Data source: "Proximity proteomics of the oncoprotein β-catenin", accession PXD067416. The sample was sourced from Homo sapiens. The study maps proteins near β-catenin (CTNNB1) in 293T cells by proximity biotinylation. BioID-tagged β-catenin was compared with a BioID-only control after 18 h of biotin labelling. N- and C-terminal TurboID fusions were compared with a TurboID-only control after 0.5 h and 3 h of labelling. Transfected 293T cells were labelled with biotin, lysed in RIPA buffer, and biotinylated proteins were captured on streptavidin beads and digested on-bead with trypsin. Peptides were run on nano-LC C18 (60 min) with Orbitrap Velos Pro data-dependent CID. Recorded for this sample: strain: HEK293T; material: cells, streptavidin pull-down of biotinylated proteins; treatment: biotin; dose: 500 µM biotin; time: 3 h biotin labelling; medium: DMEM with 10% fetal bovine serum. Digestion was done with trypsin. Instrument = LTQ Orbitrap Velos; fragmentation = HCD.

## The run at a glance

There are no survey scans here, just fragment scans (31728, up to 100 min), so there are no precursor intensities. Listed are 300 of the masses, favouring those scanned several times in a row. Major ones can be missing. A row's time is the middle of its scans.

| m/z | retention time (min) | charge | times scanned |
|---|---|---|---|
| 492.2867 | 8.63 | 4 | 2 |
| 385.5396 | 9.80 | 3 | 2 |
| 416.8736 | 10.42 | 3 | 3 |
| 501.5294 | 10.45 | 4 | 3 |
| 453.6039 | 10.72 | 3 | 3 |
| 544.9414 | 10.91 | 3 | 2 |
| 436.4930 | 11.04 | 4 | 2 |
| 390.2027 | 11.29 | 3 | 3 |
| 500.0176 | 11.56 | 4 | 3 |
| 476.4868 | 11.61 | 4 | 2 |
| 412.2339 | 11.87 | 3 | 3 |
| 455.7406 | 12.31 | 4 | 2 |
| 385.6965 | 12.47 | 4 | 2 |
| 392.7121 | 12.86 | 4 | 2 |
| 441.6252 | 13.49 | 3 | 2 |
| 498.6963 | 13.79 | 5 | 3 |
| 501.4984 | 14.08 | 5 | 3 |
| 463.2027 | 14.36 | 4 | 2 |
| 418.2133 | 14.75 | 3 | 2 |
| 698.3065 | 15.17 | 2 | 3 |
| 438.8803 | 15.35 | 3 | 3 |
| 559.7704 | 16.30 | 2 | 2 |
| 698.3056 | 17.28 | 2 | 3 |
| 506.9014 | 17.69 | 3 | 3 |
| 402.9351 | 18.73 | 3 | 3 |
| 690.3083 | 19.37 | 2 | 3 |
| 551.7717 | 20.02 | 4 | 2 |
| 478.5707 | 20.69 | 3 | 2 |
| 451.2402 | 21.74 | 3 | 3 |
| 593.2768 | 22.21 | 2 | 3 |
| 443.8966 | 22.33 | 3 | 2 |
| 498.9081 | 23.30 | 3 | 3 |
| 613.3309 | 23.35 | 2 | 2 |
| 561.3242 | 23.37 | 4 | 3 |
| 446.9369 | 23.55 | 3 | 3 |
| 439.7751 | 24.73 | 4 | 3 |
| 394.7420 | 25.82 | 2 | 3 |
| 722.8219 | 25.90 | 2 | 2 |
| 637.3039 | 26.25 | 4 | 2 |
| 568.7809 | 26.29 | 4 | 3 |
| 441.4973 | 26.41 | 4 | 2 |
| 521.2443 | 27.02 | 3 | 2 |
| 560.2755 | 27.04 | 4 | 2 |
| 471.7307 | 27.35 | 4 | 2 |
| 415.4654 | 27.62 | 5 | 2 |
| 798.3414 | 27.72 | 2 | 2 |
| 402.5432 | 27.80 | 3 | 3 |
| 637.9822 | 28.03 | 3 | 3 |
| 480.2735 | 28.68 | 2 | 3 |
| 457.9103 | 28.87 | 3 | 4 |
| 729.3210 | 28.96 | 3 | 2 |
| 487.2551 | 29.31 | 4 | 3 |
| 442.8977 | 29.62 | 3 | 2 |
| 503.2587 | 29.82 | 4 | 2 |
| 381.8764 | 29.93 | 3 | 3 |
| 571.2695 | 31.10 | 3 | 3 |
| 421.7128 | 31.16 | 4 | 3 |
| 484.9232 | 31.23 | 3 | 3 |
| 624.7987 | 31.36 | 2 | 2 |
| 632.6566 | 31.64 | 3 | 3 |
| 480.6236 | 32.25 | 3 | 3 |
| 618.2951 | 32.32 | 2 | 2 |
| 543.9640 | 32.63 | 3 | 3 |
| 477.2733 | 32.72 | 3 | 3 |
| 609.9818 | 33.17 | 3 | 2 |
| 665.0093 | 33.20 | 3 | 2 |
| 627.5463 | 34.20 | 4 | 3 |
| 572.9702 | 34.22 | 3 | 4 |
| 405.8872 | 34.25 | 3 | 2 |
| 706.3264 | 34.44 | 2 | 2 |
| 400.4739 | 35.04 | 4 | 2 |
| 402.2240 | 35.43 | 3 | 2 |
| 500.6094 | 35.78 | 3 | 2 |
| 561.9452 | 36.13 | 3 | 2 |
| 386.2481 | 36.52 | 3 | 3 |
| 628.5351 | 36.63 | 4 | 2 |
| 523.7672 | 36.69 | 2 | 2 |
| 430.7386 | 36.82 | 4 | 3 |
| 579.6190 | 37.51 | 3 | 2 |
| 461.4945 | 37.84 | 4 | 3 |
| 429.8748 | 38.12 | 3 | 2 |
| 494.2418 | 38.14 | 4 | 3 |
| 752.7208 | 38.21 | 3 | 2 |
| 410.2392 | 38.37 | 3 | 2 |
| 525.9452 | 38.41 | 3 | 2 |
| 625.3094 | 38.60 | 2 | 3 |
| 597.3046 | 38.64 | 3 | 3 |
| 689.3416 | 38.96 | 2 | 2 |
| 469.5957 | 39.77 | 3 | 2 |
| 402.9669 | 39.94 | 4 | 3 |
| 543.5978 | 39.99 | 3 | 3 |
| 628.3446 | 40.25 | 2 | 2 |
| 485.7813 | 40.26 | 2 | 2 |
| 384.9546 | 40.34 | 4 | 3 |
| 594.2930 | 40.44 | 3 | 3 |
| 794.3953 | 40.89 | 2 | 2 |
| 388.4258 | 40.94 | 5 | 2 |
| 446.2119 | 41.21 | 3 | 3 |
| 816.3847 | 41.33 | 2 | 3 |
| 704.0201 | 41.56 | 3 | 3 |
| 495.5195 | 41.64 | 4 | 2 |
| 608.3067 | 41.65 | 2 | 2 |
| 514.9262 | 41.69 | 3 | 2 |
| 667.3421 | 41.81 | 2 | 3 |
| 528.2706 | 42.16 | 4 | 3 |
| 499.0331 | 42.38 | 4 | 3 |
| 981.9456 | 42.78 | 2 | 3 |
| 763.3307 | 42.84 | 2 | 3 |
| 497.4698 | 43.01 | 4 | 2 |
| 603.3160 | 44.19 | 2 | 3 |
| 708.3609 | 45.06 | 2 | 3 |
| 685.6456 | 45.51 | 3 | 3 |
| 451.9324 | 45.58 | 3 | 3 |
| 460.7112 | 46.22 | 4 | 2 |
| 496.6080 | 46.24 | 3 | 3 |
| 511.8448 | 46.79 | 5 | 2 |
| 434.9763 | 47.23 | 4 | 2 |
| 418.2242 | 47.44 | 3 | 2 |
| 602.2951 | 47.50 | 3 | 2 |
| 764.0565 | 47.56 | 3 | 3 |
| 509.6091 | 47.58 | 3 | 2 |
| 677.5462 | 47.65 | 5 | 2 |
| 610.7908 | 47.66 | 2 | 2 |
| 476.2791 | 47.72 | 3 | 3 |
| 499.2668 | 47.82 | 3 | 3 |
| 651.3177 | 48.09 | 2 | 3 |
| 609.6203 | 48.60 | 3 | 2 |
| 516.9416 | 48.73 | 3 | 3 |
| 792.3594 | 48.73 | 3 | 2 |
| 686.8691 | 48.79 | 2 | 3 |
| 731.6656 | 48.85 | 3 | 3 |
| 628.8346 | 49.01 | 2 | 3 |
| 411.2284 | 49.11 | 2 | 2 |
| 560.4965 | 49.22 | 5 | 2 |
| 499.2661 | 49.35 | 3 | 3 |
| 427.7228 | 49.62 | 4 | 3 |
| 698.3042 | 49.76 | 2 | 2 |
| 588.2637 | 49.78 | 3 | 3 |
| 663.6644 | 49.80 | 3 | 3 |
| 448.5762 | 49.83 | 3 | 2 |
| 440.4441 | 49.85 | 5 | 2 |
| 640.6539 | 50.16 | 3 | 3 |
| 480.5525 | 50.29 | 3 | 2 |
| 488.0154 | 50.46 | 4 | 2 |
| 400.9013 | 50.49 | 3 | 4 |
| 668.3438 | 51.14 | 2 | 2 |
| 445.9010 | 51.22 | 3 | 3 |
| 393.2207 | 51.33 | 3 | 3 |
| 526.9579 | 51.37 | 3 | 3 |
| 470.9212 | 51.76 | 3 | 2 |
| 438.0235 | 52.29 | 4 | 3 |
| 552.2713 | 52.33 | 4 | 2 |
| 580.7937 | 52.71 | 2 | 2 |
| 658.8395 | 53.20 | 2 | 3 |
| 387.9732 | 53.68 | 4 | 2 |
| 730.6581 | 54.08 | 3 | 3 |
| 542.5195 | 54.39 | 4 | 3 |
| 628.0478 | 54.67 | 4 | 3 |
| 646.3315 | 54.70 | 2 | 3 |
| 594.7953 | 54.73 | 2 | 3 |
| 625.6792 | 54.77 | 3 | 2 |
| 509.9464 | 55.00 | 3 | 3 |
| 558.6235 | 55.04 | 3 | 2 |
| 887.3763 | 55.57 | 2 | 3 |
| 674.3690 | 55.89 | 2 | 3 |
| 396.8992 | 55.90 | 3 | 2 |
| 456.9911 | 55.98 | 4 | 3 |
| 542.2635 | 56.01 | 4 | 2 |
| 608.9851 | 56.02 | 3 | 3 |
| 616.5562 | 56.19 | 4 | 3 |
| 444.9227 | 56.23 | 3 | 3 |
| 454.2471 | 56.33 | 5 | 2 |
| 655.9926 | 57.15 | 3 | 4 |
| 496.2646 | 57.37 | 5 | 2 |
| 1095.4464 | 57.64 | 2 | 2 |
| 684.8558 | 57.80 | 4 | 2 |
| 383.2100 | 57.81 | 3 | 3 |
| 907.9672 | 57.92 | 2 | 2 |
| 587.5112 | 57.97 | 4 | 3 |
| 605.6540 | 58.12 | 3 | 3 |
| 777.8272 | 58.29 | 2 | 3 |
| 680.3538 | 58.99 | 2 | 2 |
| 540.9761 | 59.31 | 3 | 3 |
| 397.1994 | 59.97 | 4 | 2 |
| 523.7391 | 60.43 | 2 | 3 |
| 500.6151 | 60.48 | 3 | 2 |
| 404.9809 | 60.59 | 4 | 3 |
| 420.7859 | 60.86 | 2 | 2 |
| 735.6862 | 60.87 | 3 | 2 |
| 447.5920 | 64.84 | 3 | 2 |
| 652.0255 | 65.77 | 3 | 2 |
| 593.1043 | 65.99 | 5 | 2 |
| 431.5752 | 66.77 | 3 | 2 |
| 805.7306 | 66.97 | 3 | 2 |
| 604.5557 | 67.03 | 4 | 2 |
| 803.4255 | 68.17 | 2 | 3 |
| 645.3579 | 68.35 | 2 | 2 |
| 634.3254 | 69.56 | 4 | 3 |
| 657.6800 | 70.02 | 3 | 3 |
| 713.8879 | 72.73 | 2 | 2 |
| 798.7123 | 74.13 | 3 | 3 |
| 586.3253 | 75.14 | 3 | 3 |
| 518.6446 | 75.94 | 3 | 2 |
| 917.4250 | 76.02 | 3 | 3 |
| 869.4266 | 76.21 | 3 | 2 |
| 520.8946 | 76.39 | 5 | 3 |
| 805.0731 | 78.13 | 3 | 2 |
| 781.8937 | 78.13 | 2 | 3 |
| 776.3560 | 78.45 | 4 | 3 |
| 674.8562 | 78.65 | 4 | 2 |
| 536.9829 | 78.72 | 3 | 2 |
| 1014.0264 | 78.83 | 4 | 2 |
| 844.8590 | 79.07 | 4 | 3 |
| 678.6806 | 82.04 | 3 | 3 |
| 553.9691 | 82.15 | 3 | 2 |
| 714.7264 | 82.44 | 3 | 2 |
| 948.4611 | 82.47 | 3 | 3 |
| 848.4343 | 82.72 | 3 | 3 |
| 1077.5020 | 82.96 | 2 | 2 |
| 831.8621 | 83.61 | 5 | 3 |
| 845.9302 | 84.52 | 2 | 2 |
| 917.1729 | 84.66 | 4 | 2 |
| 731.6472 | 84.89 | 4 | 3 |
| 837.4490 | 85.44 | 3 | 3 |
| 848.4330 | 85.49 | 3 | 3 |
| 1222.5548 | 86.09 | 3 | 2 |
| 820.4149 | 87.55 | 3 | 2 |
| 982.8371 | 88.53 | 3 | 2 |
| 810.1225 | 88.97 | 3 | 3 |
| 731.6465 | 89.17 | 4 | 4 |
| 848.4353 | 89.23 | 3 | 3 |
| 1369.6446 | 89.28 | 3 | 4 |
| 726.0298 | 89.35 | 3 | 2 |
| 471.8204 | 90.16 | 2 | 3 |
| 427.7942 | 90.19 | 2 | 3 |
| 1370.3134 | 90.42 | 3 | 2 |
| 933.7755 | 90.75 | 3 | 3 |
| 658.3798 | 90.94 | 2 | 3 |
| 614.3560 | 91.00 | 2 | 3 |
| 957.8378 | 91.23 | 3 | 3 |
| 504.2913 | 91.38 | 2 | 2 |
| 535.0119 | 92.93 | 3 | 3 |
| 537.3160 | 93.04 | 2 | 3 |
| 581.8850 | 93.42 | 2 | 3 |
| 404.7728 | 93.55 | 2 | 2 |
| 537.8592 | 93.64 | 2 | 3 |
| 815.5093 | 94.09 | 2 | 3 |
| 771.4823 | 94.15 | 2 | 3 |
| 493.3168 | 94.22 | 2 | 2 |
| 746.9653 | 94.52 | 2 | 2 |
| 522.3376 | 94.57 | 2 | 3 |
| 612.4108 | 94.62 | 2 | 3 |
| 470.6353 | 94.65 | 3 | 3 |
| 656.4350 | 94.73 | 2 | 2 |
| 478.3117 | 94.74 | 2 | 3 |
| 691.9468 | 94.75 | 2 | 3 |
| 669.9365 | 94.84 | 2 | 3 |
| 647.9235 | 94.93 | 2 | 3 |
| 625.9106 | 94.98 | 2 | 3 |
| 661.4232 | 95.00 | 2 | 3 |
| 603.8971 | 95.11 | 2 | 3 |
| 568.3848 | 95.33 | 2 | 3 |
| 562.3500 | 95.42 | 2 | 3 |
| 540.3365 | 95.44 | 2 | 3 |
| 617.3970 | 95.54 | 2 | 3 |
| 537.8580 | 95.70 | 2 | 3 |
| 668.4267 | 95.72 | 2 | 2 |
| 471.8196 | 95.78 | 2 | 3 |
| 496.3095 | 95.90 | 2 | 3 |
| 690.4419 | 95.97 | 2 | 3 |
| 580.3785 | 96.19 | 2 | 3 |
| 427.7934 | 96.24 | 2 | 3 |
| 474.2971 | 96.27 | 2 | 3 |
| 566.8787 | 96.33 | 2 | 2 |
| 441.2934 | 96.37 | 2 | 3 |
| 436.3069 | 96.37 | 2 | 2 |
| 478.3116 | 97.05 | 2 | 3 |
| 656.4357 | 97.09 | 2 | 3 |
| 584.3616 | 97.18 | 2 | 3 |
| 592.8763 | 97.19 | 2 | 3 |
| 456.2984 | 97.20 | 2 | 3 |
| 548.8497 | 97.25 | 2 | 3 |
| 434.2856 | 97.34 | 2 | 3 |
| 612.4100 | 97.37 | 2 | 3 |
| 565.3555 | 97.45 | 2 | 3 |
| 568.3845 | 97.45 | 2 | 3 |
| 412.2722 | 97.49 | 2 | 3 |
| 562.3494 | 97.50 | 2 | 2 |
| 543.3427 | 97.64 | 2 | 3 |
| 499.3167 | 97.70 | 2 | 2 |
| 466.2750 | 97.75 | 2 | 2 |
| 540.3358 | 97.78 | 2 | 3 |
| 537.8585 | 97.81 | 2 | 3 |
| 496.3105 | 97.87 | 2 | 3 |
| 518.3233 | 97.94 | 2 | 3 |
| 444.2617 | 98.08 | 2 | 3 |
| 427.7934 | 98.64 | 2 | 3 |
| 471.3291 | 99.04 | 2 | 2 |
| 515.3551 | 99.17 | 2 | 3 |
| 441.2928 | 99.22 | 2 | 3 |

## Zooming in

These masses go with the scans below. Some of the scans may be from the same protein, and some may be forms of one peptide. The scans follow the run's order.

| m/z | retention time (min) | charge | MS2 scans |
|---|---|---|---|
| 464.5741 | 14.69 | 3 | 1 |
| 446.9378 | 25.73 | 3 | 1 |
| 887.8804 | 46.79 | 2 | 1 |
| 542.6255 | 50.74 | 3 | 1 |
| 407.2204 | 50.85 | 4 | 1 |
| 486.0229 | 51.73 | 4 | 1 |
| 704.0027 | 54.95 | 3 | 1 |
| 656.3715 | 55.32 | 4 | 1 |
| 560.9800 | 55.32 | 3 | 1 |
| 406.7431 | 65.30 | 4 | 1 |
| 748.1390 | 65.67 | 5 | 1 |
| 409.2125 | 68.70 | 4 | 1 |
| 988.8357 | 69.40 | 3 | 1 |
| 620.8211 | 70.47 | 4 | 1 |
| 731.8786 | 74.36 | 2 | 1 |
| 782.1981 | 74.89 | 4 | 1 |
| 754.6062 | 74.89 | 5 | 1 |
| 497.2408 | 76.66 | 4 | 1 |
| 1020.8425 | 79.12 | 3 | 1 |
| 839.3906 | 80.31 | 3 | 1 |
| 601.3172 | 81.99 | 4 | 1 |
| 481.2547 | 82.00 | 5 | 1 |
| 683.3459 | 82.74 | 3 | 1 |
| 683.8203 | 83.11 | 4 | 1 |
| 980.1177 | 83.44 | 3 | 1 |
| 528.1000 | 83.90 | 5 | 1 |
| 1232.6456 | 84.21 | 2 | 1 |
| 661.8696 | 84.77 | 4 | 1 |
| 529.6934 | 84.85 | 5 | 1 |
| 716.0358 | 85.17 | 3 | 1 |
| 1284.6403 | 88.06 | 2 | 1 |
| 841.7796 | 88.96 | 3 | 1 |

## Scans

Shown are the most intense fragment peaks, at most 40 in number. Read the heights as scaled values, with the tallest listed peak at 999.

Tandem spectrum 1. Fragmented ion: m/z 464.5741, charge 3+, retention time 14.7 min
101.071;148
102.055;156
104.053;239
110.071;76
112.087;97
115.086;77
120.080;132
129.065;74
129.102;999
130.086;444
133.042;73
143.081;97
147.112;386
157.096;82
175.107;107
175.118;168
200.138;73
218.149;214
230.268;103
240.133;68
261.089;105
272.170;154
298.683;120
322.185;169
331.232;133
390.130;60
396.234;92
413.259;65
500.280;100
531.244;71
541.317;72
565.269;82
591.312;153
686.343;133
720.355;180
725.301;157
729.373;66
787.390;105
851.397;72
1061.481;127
Candidate: RKQQMEMEIAK
ID confidence: confident, 99%
Next best: none found
Peaks accounted for: y1-H2O at 129.102 | y1-NH3 at 130.086 | y1 at 147.112 | imm. M at 104.053 | y2 at 218.149 | y6 at 720.355 | imm. E at 102.055 | y5 at 591.312 | imm. Q at 101.071 | y3 at 331.232 | b8 at 1061.481 | imm. R-NH3 at 112.087 | b3-NH3 at 396.234 | y2-H2O at 200.138 | y7 at 851.397 | b4 at 541.317 | b8++ at 531.244 | b3 at 413.259 | int(EME) at 390.130

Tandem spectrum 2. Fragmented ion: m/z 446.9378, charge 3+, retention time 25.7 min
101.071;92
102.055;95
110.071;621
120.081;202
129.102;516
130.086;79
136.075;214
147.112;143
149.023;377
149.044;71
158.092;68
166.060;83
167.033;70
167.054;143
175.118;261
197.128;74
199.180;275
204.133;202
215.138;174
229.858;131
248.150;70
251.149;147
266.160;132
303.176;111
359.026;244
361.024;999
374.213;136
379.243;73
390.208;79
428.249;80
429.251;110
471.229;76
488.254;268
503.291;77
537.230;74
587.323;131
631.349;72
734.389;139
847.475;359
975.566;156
Candidate: IIHKLFVNAQR
ID confidence: confident, 99%
Next best: none found
Peaks accounted for: imm. H at 110.071 | y7 at 847.475 | a2 at 199.180 | y4 at 488.254 | y1 at 175.118 | imm. F at 120.081 | y8 at 975.566 | y6 at 734.389 | y3 at 374.213 | y5 at 587.323 | y2 at 303.176 | imm. Q at 101.071 | y4-NH3 at 471.229 | int(IHK) at 379.243 | y1-NH3 at 158.092

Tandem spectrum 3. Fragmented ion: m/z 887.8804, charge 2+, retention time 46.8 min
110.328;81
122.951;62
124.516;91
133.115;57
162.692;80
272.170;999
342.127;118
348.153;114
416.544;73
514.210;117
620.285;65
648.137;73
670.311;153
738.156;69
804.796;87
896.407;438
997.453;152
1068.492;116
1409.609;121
Candidate: YTTPEDATPEPGEDPR
ID confidence: probable, 90%
Next best: none found
Peaks accounted for: y2 at 272.170 | y8 at 896.407 | y6 at 670.311 | y9 at 997.453 | y13 at 1409.609 | int(PED) at 342.127 | int(PEDAT) at 514.210 | y10 at 1068.492 | b3-H2O at 348.153

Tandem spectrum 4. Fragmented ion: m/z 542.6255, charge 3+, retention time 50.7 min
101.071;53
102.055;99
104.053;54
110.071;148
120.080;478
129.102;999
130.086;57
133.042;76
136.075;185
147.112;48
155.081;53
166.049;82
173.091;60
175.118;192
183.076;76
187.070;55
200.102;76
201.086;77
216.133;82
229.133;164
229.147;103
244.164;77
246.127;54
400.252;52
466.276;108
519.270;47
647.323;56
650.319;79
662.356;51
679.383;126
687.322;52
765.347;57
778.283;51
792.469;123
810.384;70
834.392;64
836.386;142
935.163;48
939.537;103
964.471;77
Candidate: SKEAEAAFLNVYKR
ID confidence: confident, 99%
Next best: none found
Peaks accounted for: imm. F at 120.080 | y1 at 175.118 | imm. Y at 136.075 | y5 at 679.383 | y6 at 792.469 | y3 at 466.276 | y7 at 939.537 | imm. E at 102.055 | b2 at 216.133 | b8 at 834.392 | b3++ at 173.091 | b7 at 687.322

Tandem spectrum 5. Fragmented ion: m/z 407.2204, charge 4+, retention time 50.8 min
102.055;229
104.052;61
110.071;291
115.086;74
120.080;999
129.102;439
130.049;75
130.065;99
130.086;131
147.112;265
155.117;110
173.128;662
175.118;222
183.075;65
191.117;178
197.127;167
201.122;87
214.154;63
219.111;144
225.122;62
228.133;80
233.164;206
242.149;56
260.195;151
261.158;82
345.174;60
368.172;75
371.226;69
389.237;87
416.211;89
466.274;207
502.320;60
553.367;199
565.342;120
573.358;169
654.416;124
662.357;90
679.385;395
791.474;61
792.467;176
Same neutral mass as scan 4, in a different charge state and at about the same time. Recurring here: scan 4's y1, y3, y5 and y6.
Candidate: SKEAEAAFLNVYKR
ID confidence: confident, 99%
Next best: none found
Peaks accounted for: imm. F at 120.080 | y5 at 679.385 | imm. E at 102.055 | y1 at 175.118 | y3 at 466.274 | y6 at 792.467 | y4 at 565.342 | y5-NH3 at 662.357 | b4 at 416.211 | b3 at 345.174

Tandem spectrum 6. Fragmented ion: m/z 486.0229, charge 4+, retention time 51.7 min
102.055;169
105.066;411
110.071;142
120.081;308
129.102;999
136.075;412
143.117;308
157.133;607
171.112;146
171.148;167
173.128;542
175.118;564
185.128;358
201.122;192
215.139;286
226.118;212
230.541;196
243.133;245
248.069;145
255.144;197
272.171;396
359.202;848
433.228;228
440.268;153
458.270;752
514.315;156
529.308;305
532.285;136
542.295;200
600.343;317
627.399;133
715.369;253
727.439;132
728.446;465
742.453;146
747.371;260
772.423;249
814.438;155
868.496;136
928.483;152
Candidate: LAVDKSASLKNVDAAVSPR
ID confidence: confident, 99%
Next best: none found
Peaks accounted for: y3 at 359.202 | y4 at 458.270 | a2 at 157.133 | y1 at 175.118 | int(SL-CO) at 173.128 | y2 at 272.171 | b2 at 185.128 | y6 at 600.343 | int(AV-CO) at 143.117 | y5 at 529.308 | y7 at 715.369 | b8 at 772.423 | y2-NH3 at 255.144 | int(SL) at 201.122 | y8 at 814.438 | y9 at 928.483 | int(AV) at 171.112

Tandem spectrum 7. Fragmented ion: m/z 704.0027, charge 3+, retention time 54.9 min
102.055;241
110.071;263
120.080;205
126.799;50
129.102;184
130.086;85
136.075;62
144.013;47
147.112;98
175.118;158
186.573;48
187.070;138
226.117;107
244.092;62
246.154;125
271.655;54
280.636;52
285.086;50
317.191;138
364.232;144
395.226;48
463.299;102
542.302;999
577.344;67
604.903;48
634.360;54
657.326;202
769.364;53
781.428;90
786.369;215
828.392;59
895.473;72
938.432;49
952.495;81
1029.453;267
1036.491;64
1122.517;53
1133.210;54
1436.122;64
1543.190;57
Candidate: ILHVNGFNGEGGEEDPQAAR
ID confidence: confident, 99%
Next best: none found
Peaks accounted for: y5 at 542.302 | y10 at 1029.453 | imm. H at 110.071 | imm. E at 102.055 | y7 at 786.369 | imm. F at 120.080 | y6 at 657.326 | y1 at 175.118 | b3 at 364.232 | y3 at 317.191 | int(GE) at 187.070 | y2 at 246.154 | int(PQ) at 226.117 | b4 at 463.299 | b7 at 781.428 | b9 at 952.495 | b8 at 895.473 | b5 at 577.344 | int(GEG) at 244.092 | y5++ at 271.655 | b6 at 634.360

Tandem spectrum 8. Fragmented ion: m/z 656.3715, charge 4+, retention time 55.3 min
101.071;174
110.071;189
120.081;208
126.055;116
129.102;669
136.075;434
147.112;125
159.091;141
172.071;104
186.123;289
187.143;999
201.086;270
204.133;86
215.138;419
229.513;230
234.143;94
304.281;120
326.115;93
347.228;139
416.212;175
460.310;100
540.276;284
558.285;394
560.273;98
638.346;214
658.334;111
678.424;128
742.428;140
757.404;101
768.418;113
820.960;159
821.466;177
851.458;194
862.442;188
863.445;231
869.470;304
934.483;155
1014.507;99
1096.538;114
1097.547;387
Candidate: KASSPSPLTIGTPESQRKPSIILSK
ID confidence: probable, 90%
Next best: none found
Peaks accounted for: y1-H2O at 129.102 | b6 at 558.285 | b9 at 869.470 | b6-H2O at 540.276 | b9-H2O at 851.458 | y15++ isotope at 821.466 | imm. Q at 101.071 | y15++ at 820.960 | y3 at 347.228 | y1 at 147.112 | b8 at 768.418 | y4 at 460.310 | y2 at 234.143

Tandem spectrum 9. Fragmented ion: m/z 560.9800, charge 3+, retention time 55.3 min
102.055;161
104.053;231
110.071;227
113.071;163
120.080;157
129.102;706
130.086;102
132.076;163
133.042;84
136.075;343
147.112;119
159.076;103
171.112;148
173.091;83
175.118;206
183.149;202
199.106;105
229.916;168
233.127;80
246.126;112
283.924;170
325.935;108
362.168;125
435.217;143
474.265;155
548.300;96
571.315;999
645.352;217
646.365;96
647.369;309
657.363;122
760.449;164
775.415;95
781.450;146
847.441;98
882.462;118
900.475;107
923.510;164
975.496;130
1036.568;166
Candidate: ASSTAKVPASPLPGLER
ID confidence: probable, 90%
Next best: none found
Peaks accounted for: y5 at 571.315 | b7 at 645.352 | y1 at 175.118 | y10 at 1036.568 | imm. E at 102.055 | y4 at 474.265 | y7 at 781.450 | b10-H2O at 882.462 | b10 at 900.475 | b2 at 159.076 | b7 isotope at 646.365
Likely interfering peptide: TPYIVLSGSGK (2+), giving y1 at 147.112 | b2 at 199.106 | b3 at 362.168 | y5 at 435.217 | y6 at 548.300 | y7 at 647.369 | y8 at 760.449 | y9 at 923.510 | b10 at 975.496

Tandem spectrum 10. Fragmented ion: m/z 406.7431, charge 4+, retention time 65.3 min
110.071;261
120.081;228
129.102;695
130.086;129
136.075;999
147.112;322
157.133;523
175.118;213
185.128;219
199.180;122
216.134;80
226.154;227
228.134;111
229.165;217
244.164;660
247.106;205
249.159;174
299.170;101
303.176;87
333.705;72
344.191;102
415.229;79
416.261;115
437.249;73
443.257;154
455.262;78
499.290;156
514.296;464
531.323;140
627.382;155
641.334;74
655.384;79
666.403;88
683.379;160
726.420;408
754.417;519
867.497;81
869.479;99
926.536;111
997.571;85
Candidate: SKGAVAIADAIRGGLPK
ID confidence: confident, 99%
Next best: none found
Peaks accounted for: y1-H2O at 129.102 | y2 at 244.164 | b6 at 514.296 | y1 at 147.112 | y2-H2O at 226.154 | b11++ at 499.290 | b7 at 627.382 | b5 at 443.257 | y1-NH3 at 130.086 | y9 at 926.536 | int(GAV) at 228.134 | b4 at 344.191 | int(GAVA) at 299.170 | b11 at 997.571 | b2 at 216.134 | y9-NH3++ at 455.262

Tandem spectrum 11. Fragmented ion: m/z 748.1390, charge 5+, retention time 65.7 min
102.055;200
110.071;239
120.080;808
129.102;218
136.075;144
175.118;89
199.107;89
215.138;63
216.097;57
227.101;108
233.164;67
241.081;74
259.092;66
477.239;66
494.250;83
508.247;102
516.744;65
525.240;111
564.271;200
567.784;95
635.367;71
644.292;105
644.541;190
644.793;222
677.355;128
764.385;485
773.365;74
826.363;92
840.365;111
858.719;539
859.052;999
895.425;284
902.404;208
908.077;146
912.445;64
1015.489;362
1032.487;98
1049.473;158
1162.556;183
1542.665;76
Candidate: KEKEEEELFPESERPEMLSEQEHMSISGSSAR with an M+1 precursor
ID confidence: likely, 65%
Next best: KEKEEEELFPESERPEMLSEQ[Deamidated]EHMSISGSSAR - unlikely, 15%; KEKEEEELFPESER[Deamidated]PEMLSEQEHMSISGSSAR - unlikely, 10%
Peaks accounted for (first sequence): y23+++ isotope at 859.052 | imm. F at 120.080 | y23+++ at 858.719 | y8 at 764.385 | b8 at 1015.489 | y9 at 895.425 | imm. H at 110.071 | b7 at 902.404 | imm. E at 102.055 | y6 at 564.271 | b9 at 1162.556 | y7 at 677.355 | int(PE) at 227.101 | b8++ at 508.247 | y10 at 1032.487 | y22+++ at 826.363 | int(PE-CO) at 199.107 | y1 at 175.118 | b6 at 773.365 | int(EE-H2O) at 241.081 | y5 at 477.239 | int(EE) at 259.092 | y10++ at 516.744

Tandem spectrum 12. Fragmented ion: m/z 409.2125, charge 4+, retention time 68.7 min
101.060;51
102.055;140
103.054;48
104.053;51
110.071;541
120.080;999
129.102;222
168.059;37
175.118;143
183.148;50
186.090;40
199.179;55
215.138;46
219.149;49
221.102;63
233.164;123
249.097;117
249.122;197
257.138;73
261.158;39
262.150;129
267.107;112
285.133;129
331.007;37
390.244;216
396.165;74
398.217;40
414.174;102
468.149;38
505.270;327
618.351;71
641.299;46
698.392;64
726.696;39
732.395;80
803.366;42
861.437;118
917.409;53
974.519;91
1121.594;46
Candidate: VFEHFLENLDKSR
ID confidence: confident, 99%
Next best: none found
Peaks accounted for: imm. F at 120.080 | imm. H at 110.071 | y4 at 505.270 | y3 at 390.244 | y1 at 175.118 | imm. E at 102.055 | int(HF) at 285.133 | y2 at 262.150 | int(FL-CO) at 233.164 | y7 at 861.437 | int(EH-H2O) at 249.097 | int(EH) at 267.107 | int(FEH) at 414.174 | y8 at 974.519 | y6 at 732.395 | int(FEH-H2O) at 396.165 | int(HF-CO) at 257.138 | y5 at 618.351 | a2 at 219.149 | y9 at 1121.594 | int(HFL) at 398.217 | int(FL) at 261.158

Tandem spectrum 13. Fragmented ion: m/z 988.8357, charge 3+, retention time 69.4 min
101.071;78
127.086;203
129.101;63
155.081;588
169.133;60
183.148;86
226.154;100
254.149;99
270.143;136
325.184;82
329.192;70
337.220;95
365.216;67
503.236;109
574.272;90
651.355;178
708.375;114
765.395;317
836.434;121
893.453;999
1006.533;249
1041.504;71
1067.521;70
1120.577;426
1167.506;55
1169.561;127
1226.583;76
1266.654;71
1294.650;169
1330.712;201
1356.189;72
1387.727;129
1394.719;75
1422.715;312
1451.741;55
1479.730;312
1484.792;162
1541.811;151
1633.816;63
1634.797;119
Candidate: GPVPSSRGPMTGGIQGPGPINIGAGGPPQGPR with an M+1 precursor
ID confidence: probable, 90%
Next best: none found
Peaks accounted for: y10 at 893.453 | b2 at 155.081 | y12 at 1120.577 | y8 at 765.395 | b16 at 1479.730 | b15 at 1422.715 | y11 at 1006.533 | a2 at 127.086 | y14 at 1330.712 | y6 at 651.355 | b14 at 1294.650 | y16 at 1484.792 | y17 at 1541.811 | y15 at 1387.727 | y9 at 836.434 | b18 isotope at 1634.797 | y7 at 708.375 | a3 at 226.154 | b3 at 254.149 | int(PIN) at 325.184 | imm. Q at 101.071 | a15 at 1394.719 | a14 at 1266.654 | b11 at 1067.521 | y3 at 329.192 | int(PGPI) at 365.216 | b18 at 1633.816 | a16 at 1451.741

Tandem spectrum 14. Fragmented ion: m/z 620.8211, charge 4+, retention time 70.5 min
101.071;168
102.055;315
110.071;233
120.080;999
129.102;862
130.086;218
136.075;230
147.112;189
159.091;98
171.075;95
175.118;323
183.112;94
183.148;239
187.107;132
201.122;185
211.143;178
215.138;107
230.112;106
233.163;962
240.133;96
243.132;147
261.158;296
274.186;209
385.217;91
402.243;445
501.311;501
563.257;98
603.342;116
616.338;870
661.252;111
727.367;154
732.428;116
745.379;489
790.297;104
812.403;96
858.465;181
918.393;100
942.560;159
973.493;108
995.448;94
Candidate: FIEENKEKFTQLDLEDVQVR
ID confidence: probable, 90%
Next best: none found
Peaks accounted for: imm. F at 120.080 | a2 at 233.163 | y5 at 616.338 | y4 at 501.311 | y6 at 745.379 | y3 at 402.243 | y1 at 175.118 | imm. E at 102.055 | b2 at 261.158 | y2 at 274.186 | y7 at 858.465 | imm. Q at 101.071 | y6-H2O at 727.367 | int(IE) at 243.132 | y8 at 973.493 | int(IE-CO) at 215.138 | int(TQ) at 230.112 | y3-NH3 at 385.217

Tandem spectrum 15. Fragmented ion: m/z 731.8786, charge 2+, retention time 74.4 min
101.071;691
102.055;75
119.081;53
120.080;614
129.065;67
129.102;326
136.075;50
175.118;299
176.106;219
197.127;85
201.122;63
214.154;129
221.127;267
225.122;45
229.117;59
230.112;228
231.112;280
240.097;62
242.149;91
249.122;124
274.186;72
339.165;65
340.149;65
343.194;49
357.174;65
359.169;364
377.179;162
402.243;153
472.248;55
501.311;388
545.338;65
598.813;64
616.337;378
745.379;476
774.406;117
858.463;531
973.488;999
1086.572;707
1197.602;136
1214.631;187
Compared with scan 14, the neutral mass is about 1017.51 Da lighter. The peaks in common include scan 14's y1, y2, y3, y4, y5, y6, y7 and y8.
Candidate: FTQLDLEDVQVR
ID confidence: confident, 99%
Next best: none found
Peaks accounted for: y8 at 973.488 | y9 at 1086.572 | imm. Q at 101.071 | imm. F at 120.080 | y7 at 858.463 | y6 at 745.379 | y4 at 501.311 | y5 at 616.337 | b3-H2O at 359.169 | y1 at 175.118 | b2-H2O at 231.112 | a2 at 221.127 | int(TQ) at 230.112 | y10 at 1214.631 | b3 at 377.179 | y3 at 402.243 | y10-NH3 at 1197.602 | int(QL-CO) at 214.154 | b2 at 249.122 | int(QL) at 242.149 | imm. E at 102.055 | y2 at 274.186 | int(QLD) at 357.174 | y10-H2O++ at 598.813 | int(LD-CO) at 201.122 | int(LD) at 229.117 | b4-H2O at 472.248 | int(TQL) at 343.194

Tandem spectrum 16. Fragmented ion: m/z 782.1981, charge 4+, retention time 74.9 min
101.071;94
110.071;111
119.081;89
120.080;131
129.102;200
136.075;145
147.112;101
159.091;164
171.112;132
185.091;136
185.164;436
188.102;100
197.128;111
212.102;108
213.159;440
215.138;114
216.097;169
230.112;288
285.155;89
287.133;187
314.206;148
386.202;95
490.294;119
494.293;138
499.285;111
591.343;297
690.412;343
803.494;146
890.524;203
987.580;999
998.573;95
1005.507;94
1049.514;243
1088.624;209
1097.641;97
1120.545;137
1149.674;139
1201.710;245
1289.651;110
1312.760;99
Candidate: VLTQGIN[Deamidated]TPPVLVHNQLVLTPSIVTTNKK
ID confidence: unlikely, 30%
Next best: VLTQGINTPPVLVHNQLVLTPSIVTTNKK with an M+1 precursor - unlikely, 25%
Peaks accounted for (first sequence): y9 at 987.580 | b2 at 213.159 | a2 at 185.164 | y6 at 690.412 | y5 at 591.343 | int(TQ) at 230.112 | y11 at 1201.710 | y10 at 1088.624 | y8 at 890.524 | y1-H2O at 129.102 | int(TQG) at 287.133 | int(TN) at 216.097 | b3 at 314.206 | y7 at 803.494 | y21++ at 1149.674 | y9++ at 494.293 | int(PS) at 185.091 | int(GI) at 171.112 | y4 at 490.294 | int(LT) at 215.138 | imm. H at 110.071 | b5 at 499.285 | int(PV) at 197.128 | int(TQ-H2O) at 212.102 | y1 at 147.112 | int(TN-CO) at 188.102 | imm. Q at 101.071

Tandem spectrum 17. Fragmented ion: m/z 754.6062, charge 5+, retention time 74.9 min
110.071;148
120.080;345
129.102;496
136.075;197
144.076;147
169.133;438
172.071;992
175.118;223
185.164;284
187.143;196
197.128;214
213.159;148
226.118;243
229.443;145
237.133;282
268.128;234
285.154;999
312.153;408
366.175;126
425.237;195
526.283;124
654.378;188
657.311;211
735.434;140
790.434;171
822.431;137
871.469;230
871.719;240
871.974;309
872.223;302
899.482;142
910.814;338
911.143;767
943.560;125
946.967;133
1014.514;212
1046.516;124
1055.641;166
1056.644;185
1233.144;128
Candidate: NGLPVDITKVPPAPVNKDDFALVQ[Deamidated]RPGPGLSQEAAR with an M+1 precursor
ID confidence: unlikely, 30%
Next best: NGLPVDITKVPPAPVNKDDFALVQRPGPGLSQ[Deamidated]EAAR with an M+1 precursor - unlikely, 25%; NGLPVDITKVPPAPVNKDDFALVQRPGPGLSQEAAR with an M+2 precursor - unlikely, 5%
Either deamidation, or the instrument picked a heavier isotope.
Peaks accounted for (first sequence): b3 at 285.154 | b2 at 172.071 | y26+++ at 911.143 | int(PVD) at 312.153 | imm. F at 120.080 | b3-NH3 at 268.128 | y1 at 175.118 | y19++ at 1014.514 | int(LPVD) at 425.237 | int(PVDITK) at 654.378 | y15++ at 790.434 | a2 at 144.076 | y17++ at 899.482 | int(PVDIT) at 526.283

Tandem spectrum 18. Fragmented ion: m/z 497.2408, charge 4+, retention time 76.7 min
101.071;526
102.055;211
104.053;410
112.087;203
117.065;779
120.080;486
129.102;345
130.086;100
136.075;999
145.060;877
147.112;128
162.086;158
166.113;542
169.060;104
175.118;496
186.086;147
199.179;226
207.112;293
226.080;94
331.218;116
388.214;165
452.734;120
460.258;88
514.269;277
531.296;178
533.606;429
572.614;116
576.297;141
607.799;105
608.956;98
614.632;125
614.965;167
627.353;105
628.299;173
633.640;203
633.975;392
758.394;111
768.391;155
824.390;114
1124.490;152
Candidate: SGQDIRDFYEMLAERR
ID confidence: confident, 99%
Next best: none found
Peaks accounted for: imm. Y at 136.075 | b2 at 145.060 | a2 at 117.065 | y2++ at 166.113 | imm. Q at 101.071 | y1 at 175.118 | imm. F at 120.080 | y12+++ at 533.606 | imm. M at 104.053 | y15+++ isotope at 633.975 | y4-NH3 at 514.269 | imm. E at 102.055 | y15+++ at 633.640 | imm. R-NH3 at 112.087 | y4 at 531.296 | y14+++ isotope at 614.965 | y6++ at 388.214 | int(GQ) at 186.086 | y14+++ at 614.632 | y7++ at 452.734 | y2 at 331.218 | y6-NH3 at 758.394 | y5-NH3 at 627.353 | y9++ at 607.799 | y3 at 460.258

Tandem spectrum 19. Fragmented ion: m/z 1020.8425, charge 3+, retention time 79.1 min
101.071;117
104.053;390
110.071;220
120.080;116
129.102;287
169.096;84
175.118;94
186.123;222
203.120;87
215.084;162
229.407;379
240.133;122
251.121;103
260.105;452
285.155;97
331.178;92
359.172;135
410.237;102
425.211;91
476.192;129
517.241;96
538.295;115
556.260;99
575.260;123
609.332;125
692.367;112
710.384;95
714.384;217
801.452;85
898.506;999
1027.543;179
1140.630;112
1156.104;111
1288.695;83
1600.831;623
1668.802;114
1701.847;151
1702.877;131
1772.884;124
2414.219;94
Candidate: GAMVASFSPAAGQLATPESFIEPPSKTAAAR
ID confidence: probable, 90%
Next best: none found
Peaks accounted for: y9 at 898.506 | y15 at 1600.831 | b3 at 260.105 | imm. M at 104.053 | y10 at 1027.543 | b4 at 359.172 | int(PAA) at 240.133 | a2 at 101.071 | imm. F at 120.080 | int(PAAGQL) at 538.295 | b18-H2O at 1668.802 | y11 at 1140.630 | int(PPSK) at 410.237 | b6 at 517.241 | y1 at 175.118 | a4 at 331.178 | int(PAAGQ) at 425.211 | y8 at 801.452 | int(PA) at 169.096

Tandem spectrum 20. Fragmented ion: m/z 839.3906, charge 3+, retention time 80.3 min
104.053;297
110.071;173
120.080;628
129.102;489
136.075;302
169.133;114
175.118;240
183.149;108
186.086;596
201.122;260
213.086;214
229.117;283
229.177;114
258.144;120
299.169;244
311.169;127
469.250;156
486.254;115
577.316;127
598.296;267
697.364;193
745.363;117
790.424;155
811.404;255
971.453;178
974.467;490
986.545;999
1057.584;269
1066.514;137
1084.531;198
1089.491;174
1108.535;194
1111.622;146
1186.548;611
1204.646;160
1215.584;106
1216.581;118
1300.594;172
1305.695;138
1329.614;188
Candidate: ANIVAYHDSIMNPDYNVEFFR with an M+1 precursor
ID confidence: probable, 90%
Next best: none found
Peaks accounted for: imm. F at 120.080 | y9 at 1186.548 | b2 at 186.086 | y7 at 974.467 | imm. Y at 136.075 | imm. M at 104.053 | int(VE) at 229.117 | y4 at 598.296 | int(SI) at 201.122 | y6 at 811.404 | b3 at 299.169 | y1 at 175.118 | int(PD) at 213.086 | b10 at 1084.531 | y5 at 697.364 | b12 at 1329.614 | b9 at 971.453 | y8 at 1089.491 | imm. H at 110.071 | y10 at 1300.594 | y3 at 469.250 | b10-H2O at 1066.514 | b11 isotope at 1216.581 | b11 at 1215.584

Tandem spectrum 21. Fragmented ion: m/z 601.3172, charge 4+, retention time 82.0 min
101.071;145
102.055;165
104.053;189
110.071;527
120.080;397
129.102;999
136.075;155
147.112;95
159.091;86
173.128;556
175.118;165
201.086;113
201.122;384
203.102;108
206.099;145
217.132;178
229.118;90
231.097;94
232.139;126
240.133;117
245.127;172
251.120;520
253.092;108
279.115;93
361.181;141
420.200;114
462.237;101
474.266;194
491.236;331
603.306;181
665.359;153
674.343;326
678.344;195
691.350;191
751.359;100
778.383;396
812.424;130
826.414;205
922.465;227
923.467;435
Candidate: SLVHDLFQKVEEAKSSLAMNR
ID confidence: probable, 90%
Next best: none found
Peaks accounted for: a2 at 173.128 | imm. H at 110.071 | imm. F at 120.080 | y7 at 778.383 | b2 at 201.122 | y4 at 491.236 | b8-H2O at 922.465 | y6 at 691.350 | imm. M at 104.053 | y1 at 175.118 | imm. E at 102.055 | b6 at 665.359 | imm. Q at 101.071 | b7 at 812.424 | y3 at 420.200 | int(EA) at 201.086 | int(HD) at 253.092 | b8-NH3++ at 462.237 | int(DL) at 229.118

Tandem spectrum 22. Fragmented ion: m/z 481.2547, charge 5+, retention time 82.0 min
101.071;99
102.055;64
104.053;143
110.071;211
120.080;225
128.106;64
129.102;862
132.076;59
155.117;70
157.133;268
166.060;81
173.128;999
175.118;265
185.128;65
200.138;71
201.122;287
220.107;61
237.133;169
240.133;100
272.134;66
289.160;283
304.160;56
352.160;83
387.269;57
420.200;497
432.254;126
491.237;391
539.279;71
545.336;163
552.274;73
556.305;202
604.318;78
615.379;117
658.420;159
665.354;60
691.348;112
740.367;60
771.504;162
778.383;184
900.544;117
The same neutral mass as scan 21, in a different charge state and at about the same time. Shared peaks include that scan's b2, b6, y1, y3, y4, y6 and y7.
Candidate: SLVHDLFQKVEEAKSSLAMNR
ID confidence: confident, 99%
Next best: none found
Peaks accounted for: a2 at 173.128 | y3 at 420.200 | y4 at 491.237 | b2 at 201.122 | y2 at 289.160 | y1 at 175.118 | imm. F at 120.080 | imm. H at 110.071 | y7 at 778.383 | int(VH) at 237.133 | imm. M at 104.053 | y6 at 691.348 | imm. Q at 101.071 | int(VHD) at 352.160 | y5 at 604.318 | b5 at 552.274 | int(AK) at 200.138 | y2-NH3 at 272.134 | imm. E at 102.055 | b6 at 665.354 | b13-NH3++ at 740.367
Likely interfering peptide: ALKDQINQLELLLKER (4+), giving b2 at 185.128 | y2 at 304.160 | y3 at 432.254 | y4 at 545.336 | b5 at 556.305 | y5 at 658.420 | y6 at 771.504 | y7 at 900.544

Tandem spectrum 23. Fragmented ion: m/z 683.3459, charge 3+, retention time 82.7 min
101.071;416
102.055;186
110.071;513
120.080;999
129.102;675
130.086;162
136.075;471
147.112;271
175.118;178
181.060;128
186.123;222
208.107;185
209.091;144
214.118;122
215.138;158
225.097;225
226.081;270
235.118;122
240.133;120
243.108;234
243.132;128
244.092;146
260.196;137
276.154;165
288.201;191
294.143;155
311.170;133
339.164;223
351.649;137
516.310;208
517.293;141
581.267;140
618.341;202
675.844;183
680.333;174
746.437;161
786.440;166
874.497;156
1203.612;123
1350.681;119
Candidate: QNLENVFDDVQKTLQEK
ID confidence: confident, 99%
Next best: none found
Peaks accounted for: imm. F at 120.080 | y1-H2O at 129.102 | a1 at 101.071 | y1 at 147.112 | b2-NH3 at 226.081 | b2 at 243.108 | b2-H2O at 225.097 | b3-NH3 at 339.164 | int(NV-CO) at 186.123 | y5 at 618.341 | imm. E at 102.055 | y11++ at 675.844 | b6-H2O at 680.333 | y2 at 276.154 | y1-NH3 at 130.086 | y6 at 746.437 | int(TL) at 215.138 | y7 at 874.497 | int(EN) at 244.092 | y4 at 517.293 | b5-H2O at 581.267 | int(LE) at 243.132 | y10 at 1203.612 | int(NV) at 214.118 | y11 at 1350.681

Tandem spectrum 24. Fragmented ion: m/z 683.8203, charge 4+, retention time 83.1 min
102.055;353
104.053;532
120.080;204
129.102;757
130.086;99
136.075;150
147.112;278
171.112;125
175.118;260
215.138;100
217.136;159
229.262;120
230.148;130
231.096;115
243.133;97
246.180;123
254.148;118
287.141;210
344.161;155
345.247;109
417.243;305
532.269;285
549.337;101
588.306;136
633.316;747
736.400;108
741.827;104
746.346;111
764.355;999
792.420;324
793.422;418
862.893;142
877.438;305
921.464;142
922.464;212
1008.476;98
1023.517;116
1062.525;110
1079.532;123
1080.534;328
Candidate: TKYDEETTAKADEIEMIMTDLER
ID confidence: probable, 90%
Next best: none found
Peaks accounted for: y6 at 764.355 | y5 at 633.316 | imm. M at 104.053 | imm. E at 102.055 | y3 at 417.243 | y7 at 877.438 | y4 at 532.269 | y1 at 175.118 | imm. Y at 136.075 | b15++ at 862.893 | b2 at 230.148 | int(ET) at 231.096 | y6-H2O at 746.346 | b13++ at 741.827 | int(EI-CO) at 215.138 | y8 at 1008.476 | int(EI) at 243.133

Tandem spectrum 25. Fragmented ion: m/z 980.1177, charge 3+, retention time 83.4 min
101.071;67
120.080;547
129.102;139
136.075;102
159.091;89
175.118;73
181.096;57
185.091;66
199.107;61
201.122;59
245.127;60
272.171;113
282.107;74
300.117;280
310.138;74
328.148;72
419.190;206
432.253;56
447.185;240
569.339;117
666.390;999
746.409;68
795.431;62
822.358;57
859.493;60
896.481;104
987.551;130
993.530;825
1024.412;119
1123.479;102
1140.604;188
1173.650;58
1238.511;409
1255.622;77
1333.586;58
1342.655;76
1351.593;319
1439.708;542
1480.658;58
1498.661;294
Candidate: KTSFDQDSDVDIFPSDFPTEPPSLPR with an M+1 precursor
ID confidence: probable, 90%
Next best: none found
Peaks accounted for: y6 at 666.390 | y9 at 993.530 | imm. F at 120.080 | y13 at 1439.708 | b11 at 1238.511 | b12 at 1351.593 | b13 at 1498.661 | int(PSD) at 300.117 | int(FPSD) at 447.185 | y10 at 1140.604 | b9 at 1024.412 | y5 at 569.339 | y2 at 272.171 | y8 at 896.481 | b10 at 1123.479 | y11 at 1255.622 | y12 at 1342.655 | int(PSD-H2O) at 282.107 | int(PTE-H2O) at 310.138 | y1 at 175.118 | int(PTE) at 328.148 | imm. Q at 101.071 | int(PS) at 185.091 | y7 at 795.431 | int(PT) at 199.107 | int(FP) at 245.127 | int(SL) at 201.122 | b13-H2O at 1480.658 | int(PT-H2O) at 181.096 | b7 at 822.358

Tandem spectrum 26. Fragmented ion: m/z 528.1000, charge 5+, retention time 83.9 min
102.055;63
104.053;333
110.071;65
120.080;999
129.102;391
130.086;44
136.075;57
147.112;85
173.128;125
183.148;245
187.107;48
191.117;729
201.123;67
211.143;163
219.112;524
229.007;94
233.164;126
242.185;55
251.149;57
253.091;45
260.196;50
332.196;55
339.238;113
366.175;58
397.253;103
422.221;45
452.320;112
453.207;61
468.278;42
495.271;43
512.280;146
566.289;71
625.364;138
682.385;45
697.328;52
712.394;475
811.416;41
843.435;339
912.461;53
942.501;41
Candidate: AFLPIKLPEKLDVETVMSIDHLK
ID confidence: probable, 90%
Next best: none found
Peaks accounted for: imm. F at 120.080 | a2 at 191.117 | b2 at 219.112 | y6 at 712.394 | y1-H2O at 129.102 | y7 at 843.435 | imm. M at 104.053 | int(LP-CO) at 183.148 | int(LP) at 211.143 | y4 at 512.280 | y5 at 625.364 | int(TV-CO) at 173.128 | int(PIK) at 339.238 | int(LPIK) at 452.320 | y3 at 397.253 | y1 at 147.112 | int(TV) at 201.123 | imm. H at 110.071 | imm. E at 102.055 | int(SIDH) at 453.207 | int(IDH) at 366.175 | int(HL) at 251.149 | y2-H2O at 242.185 | b3 at 332.196 | y2 at 260.196 | y7++ at 422.221 | int(DH) at 253.091 | y1-NH3 at 130.086 | int(KLPE) at 468.278 | y8 at 942.501

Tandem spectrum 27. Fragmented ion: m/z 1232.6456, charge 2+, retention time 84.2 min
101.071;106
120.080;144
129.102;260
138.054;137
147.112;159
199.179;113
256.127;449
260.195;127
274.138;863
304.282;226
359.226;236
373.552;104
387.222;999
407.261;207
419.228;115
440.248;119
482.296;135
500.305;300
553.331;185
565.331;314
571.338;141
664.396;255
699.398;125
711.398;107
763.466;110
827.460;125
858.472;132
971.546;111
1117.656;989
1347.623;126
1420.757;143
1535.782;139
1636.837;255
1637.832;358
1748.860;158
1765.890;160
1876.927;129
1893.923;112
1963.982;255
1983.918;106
Candidate: SSVLIAQQTDTSDPEKVVSAFLK with an M+1 precursor
ID confidence: possible, 55%
Next best: SSVLIAQQ[Deamidated]TDTSDPEKVVSAFLK - unlikely, 25%
Either deamidation, or the instrument picked a heavier isotope.
Peaks accounted for (first sequence): b4 at 387.222 | y10 at 1117.656 | b3 at 274.138 | b3-H2O at 256.127 | y15 isotope at 1637.832 | y5 at 565.331 | b5 at 500.305 | y1-H2O at 129.102 | y15 at 1636.837 | y6 at 664.396 | y18 at 1963.982 | a4 at 359.226 | y3 at 407.261 | b6-H2O at 553.331 | y1 at 147.112 | imm. F at 120.080 | y13 at 1420.757 | b6 at 571.338 | y14 at 1535.782 | b5-H2O at 482.296 | y2 at 260.195 | b7 at 699.398 | b8 at 827.460 | int(SAFL) at 419.228 | y7 at 763.466 | imm. Q at 101.071

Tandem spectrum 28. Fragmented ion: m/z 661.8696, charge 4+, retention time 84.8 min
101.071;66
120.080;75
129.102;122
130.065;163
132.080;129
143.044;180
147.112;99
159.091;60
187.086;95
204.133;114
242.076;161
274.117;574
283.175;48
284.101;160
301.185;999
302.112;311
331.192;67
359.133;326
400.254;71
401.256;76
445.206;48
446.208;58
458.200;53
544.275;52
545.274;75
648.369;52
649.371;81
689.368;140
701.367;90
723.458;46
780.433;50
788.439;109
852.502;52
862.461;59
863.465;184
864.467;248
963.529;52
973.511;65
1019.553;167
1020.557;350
Candidate: TGFRQVVQGLLSETYLEAHRIVK
ID confidence: probable, 90%
Next best: none found
Peaks accounted for: y18-NH3++ at 1019.553 | b6 at 689.368 | y1-H2O at 129.102 | b7 at 788.439 | y1 at 147.112 | imm. F at 120.080 | imm. Q at 101.071 | b9 at 973.511 | y7 at 852.502 | y20+++ at 780.433 | y6 at 723.458
Likely interfering peptide: DWGVDVFTVPGK (2+), giving y2 at 204.133 | y3 at 301.185 | b2 at 302.112 | b3 at 359.133 | y4 at 400.254 | b4 at 458.200 | y6 at 648.369 | y8 at 862.461

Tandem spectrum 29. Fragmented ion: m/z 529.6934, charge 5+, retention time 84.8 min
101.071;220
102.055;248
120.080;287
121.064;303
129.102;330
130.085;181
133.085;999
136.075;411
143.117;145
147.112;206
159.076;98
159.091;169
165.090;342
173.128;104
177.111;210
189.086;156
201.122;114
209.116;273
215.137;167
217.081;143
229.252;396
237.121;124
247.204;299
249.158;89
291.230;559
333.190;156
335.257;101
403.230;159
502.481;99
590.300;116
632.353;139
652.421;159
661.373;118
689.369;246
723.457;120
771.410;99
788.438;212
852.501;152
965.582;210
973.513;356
Same neutral mass as scan 28, in a different charge state and at about the same time. The peaks in common include scan 28's b6, b7, b9, y1, y6 and y7.
Candidate: TGFRQVVQGLLSETYLEAHRIVK
ID confidence: probable, 90%
Next best: none found
Peaks accounted for: imm. Y at 136.075 | b9 at 973.513 | y1-H2O at 129.102 | imm. F at 120.080 | imm. E at 102.055 | b6 at 689.369 | imm. Q at 101.071 | b7 at 788.438 | y8 at 965.582 | y1 at 147.112 | y1-NH3 at 130.085 | y5 at 652.421 | y7 at 852.501 | y6 at 723.457 | a6 at 661.373 | b5 at 590.300 | b7-NH3 at 771.410 | b2 at 159.076

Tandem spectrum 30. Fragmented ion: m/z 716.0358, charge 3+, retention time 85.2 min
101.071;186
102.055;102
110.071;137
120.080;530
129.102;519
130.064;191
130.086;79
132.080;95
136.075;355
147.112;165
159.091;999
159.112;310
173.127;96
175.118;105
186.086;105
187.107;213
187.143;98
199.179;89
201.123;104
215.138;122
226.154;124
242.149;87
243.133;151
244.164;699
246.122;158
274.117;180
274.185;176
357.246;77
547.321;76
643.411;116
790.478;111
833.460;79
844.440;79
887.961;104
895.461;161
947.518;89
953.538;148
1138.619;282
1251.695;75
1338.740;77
Candidate: VSWSSFNSLGQYFTGKIPK
ID confidence: confident, 99%
Next best: none found
Peaks accounted for: imm. W at 159.091 | y2 at 244.164 | imm. F at 120.080 | y1-H2O at 129.102 | imm. Y at 136.075 | a2 at 159.112 | y10 at 1138.619 | b2 at 187.107 | imm. Q at 101.071 | int(SW) at 274.117 | y1 at 147.112 | int(SW-CO) at 246.122 | y8 at 953.538 | y2-H2O at 226.154 | y6 at 643.411 | y7 at 790.478 | int(GQ) at 186.086 | int(SL) at 201.123 | int(SL-CO) at 173.127 | y1-NH3 at 130.086 | y12 at 1338.740 | y3 at 357.246 | y11 at 1251.695

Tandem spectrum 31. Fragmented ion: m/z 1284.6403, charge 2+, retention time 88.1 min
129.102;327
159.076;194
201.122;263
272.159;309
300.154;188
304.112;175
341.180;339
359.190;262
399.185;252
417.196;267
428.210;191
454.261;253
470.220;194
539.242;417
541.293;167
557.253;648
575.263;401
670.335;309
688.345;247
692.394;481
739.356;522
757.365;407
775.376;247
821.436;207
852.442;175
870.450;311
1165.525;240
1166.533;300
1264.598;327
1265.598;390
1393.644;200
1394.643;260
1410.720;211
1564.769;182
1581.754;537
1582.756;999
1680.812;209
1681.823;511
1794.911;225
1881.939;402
Candidate: SALSSELSLVGDTTGDTLEKFVEGL
ID confidence: probable, 90%
Next best: none found
Peaks accounted for: y15 isotope at 1582.756 | b6-H2O at 557.253 | y15 at 1581.754 | y6 at 692.394 | b8-H2O at 757.365 | b6 at 575.263 | b4-H2O at 341.180 | b9-H2O at 870.450 | b7-H2O at 670.335 | b3 at 272.159 | int(LSSE) at 417.196 | int(LS) at 201.122 | b4 at 359.190 | b7 at 688.345 | b8 at 775.376 | y16 at 1680.812 | y7 at 821.436 | b2 at 159.076 | b5-H2O at 428.210 | y3-H2O at 300.154 | int(SSE) at 304.112

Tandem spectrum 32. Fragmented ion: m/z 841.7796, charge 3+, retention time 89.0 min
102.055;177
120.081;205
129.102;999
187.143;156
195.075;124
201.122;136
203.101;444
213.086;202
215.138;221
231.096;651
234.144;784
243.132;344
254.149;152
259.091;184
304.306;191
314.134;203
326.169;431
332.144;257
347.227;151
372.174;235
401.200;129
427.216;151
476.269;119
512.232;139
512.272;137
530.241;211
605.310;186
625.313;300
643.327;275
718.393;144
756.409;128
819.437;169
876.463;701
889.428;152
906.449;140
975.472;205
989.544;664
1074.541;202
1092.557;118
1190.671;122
Candidate: TETLNSFISVLETVIGTIEEIKS
ID confidence: confident, 99%
Next best: none found
Peaks accounted for: y2 at 234.144 | y8 at 876.463 | y9 at 989.544 | b2 at 231.096 | a2 at 203.101 | int(LE) at 243.132 | b3 at 332.144 | int(IEE) at 372.174 | int(TL) at 215.138 | b9-H2O at 975.472 | imm. F at 120.081 | b3-H2O at 314.134 | b10-H2O at 1074.541 | b2-H2O at 213.086 | y5 at 605.310 | int(EE) at 259.091 | imm. E at 102.055 | y7 at 819.437 | int(TL-CO) at 187.143 | b8-NH3 at 889.428 | b4-H2O at 427.216 | y3 at 347.227 | y6 at 718.393 | b8 at 906.449 | int(IS) at 201.122 | int(GTIE) at 401.200 | y4 at 476.269 | b10 at 1092.557

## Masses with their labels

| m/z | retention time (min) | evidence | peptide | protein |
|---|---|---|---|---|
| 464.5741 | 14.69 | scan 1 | RKQQMEMEIAK | SPEN |
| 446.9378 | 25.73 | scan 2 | IIHKLFVNAQR | RAB3GAP1 |
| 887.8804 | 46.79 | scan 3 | YTTPEDATPEPGEDPR | GNAS |
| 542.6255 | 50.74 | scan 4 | SKEAEAAFLNVYKR | CUX1 |
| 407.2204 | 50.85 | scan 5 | SKEAEAAFLNVYKR | CUX1 |
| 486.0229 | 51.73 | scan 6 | LAVDKSASLKNVDAAVSPR | SPEN |
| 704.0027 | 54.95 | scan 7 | ILHVNGFNGEGGEEDPQAAR | GNAS |
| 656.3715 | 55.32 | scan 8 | KASSPSPLTIGTPESQRKPSIILSK | DCP1A |
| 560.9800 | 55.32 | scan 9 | ASSTAKVPASPLPGLER | MARK2 (or a close relative) |
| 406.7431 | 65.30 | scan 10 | SKGAVAIADAIRGGLPK | RANGAP1 |
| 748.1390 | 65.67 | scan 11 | KEKEEEELFPESERPEMLSEQEHMSISGSSAR with an M+1 precursor (modification uncertain) | PUF60 |
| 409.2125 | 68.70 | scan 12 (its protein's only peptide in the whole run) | VFEHFLENLDKSR | PRIM1 (rests on one peptide) |
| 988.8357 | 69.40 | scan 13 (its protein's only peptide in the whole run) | GPVPSSRGPMTGGIQGPGPINIGAGGPPQGPR with an M+1 precursor | CSTF2T (rests on one peptide) |
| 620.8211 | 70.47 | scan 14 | FIEENKEKFTQLDLEDVQVR | SMC4 |
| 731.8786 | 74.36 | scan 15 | FTQLDLEDVQVR | SMC4 |
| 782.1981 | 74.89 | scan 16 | VLTQGIN[Deamidated]TPPVLVHNQLVLTPSIVTTNKK (only a guess) | SPEN, if the peptide is right |
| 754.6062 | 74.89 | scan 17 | NGLPVDITKVPPAPVNKDDFALVQ[Deamidated]RPGPGLSQEAAR with an M+1 precursor (only a guess) | CC2D1A, if the peptide is right |
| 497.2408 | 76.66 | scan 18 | SGQDIRDFYEMLAERR | SPEN |
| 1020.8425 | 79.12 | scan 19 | GAMVASFSPAAGQLATPESFIEPPSKTAAAR | DCP1A |
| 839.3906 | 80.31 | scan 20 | ANIVAYHDSIMNPDYNVEFFR with an M+1 precursor | UBA2 |
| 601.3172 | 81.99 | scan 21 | SLVHDLFQKVEEAKSSLAMNR | SMC4 |
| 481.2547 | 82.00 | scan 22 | SLVHDLFQKVEEAKSSLAMNR | SMC4 |
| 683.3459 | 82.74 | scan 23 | QNLENVFDDVQKTLQEK | GOLGA4 |
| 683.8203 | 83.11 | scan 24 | TKYDEETTAKADEIEMIMTDLER | CUX1 |
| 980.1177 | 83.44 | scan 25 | KTSFDQDSDVDIFPSDFPTEPPSLPR with an M+1 precursor | TOP2B |
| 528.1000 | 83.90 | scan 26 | AFLPIKLPEKLDVETVMSIDHLK | TASOR |
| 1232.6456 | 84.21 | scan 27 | SSVLIAQQTDTSDPEKVVSAFLK with an M+1 precursor (uncertain) | RANGAP1, if the peptide is right |
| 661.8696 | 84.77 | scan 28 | TGFRQVVQGLLSETYLEAHRIVK | MCM7 |
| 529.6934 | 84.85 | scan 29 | TGFRQVVQGLLSETYLEAHRIVK | MCM7 |
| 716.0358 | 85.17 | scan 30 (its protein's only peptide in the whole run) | VSWSSFNSLGQYFTGKIPK | BRIP1 (rests on one peptide) |
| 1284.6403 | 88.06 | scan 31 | SALSSELSLVGDTTGDTLEKFVEGL | CREBBP |
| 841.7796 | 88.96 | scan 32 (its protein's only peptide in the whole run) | TETLNSFISVLETVIGTIEEIKS | AP4B1 (rests on one peptide) |

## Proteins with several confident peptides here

- Scans 1, 6 and 18: 3 peptides of Msx2-interacting protein (SPEN, Q96T58). These scans cover residues 602-617, 1178-1188 and 2085-2103 of its 3664 residues. Scan 16 may belong here too.
- Scans 3 and 7: 2 peptides of Guanine nucleotide-binding protein G(s) subunit alpha isoforms short (GNAS, P63092). These scans cover residues 62-81 and 318-333 of its 394 residues.
- Scans 4, 5 and 24: 2 peptides of Homeobox protein cut-like 1 (CUX1, P39880). These scans cover residues 71-84 and 216-238 of its 1505 residues.
- Scans 8 and 19: 2 peptides of mRNA-decapping enzyme 1A (DCP1A, Q9NPI6). These scans cover residues 415-445 and 520-544 of its 582 residues.
- Scans 14, 15, 21 and 22: 3 peptides of Structural maintenance of chromosomes protein 4 (SMC4, Q9NTJ3). These scans cover residues 382-401 and 574-594 of its 1288 residues.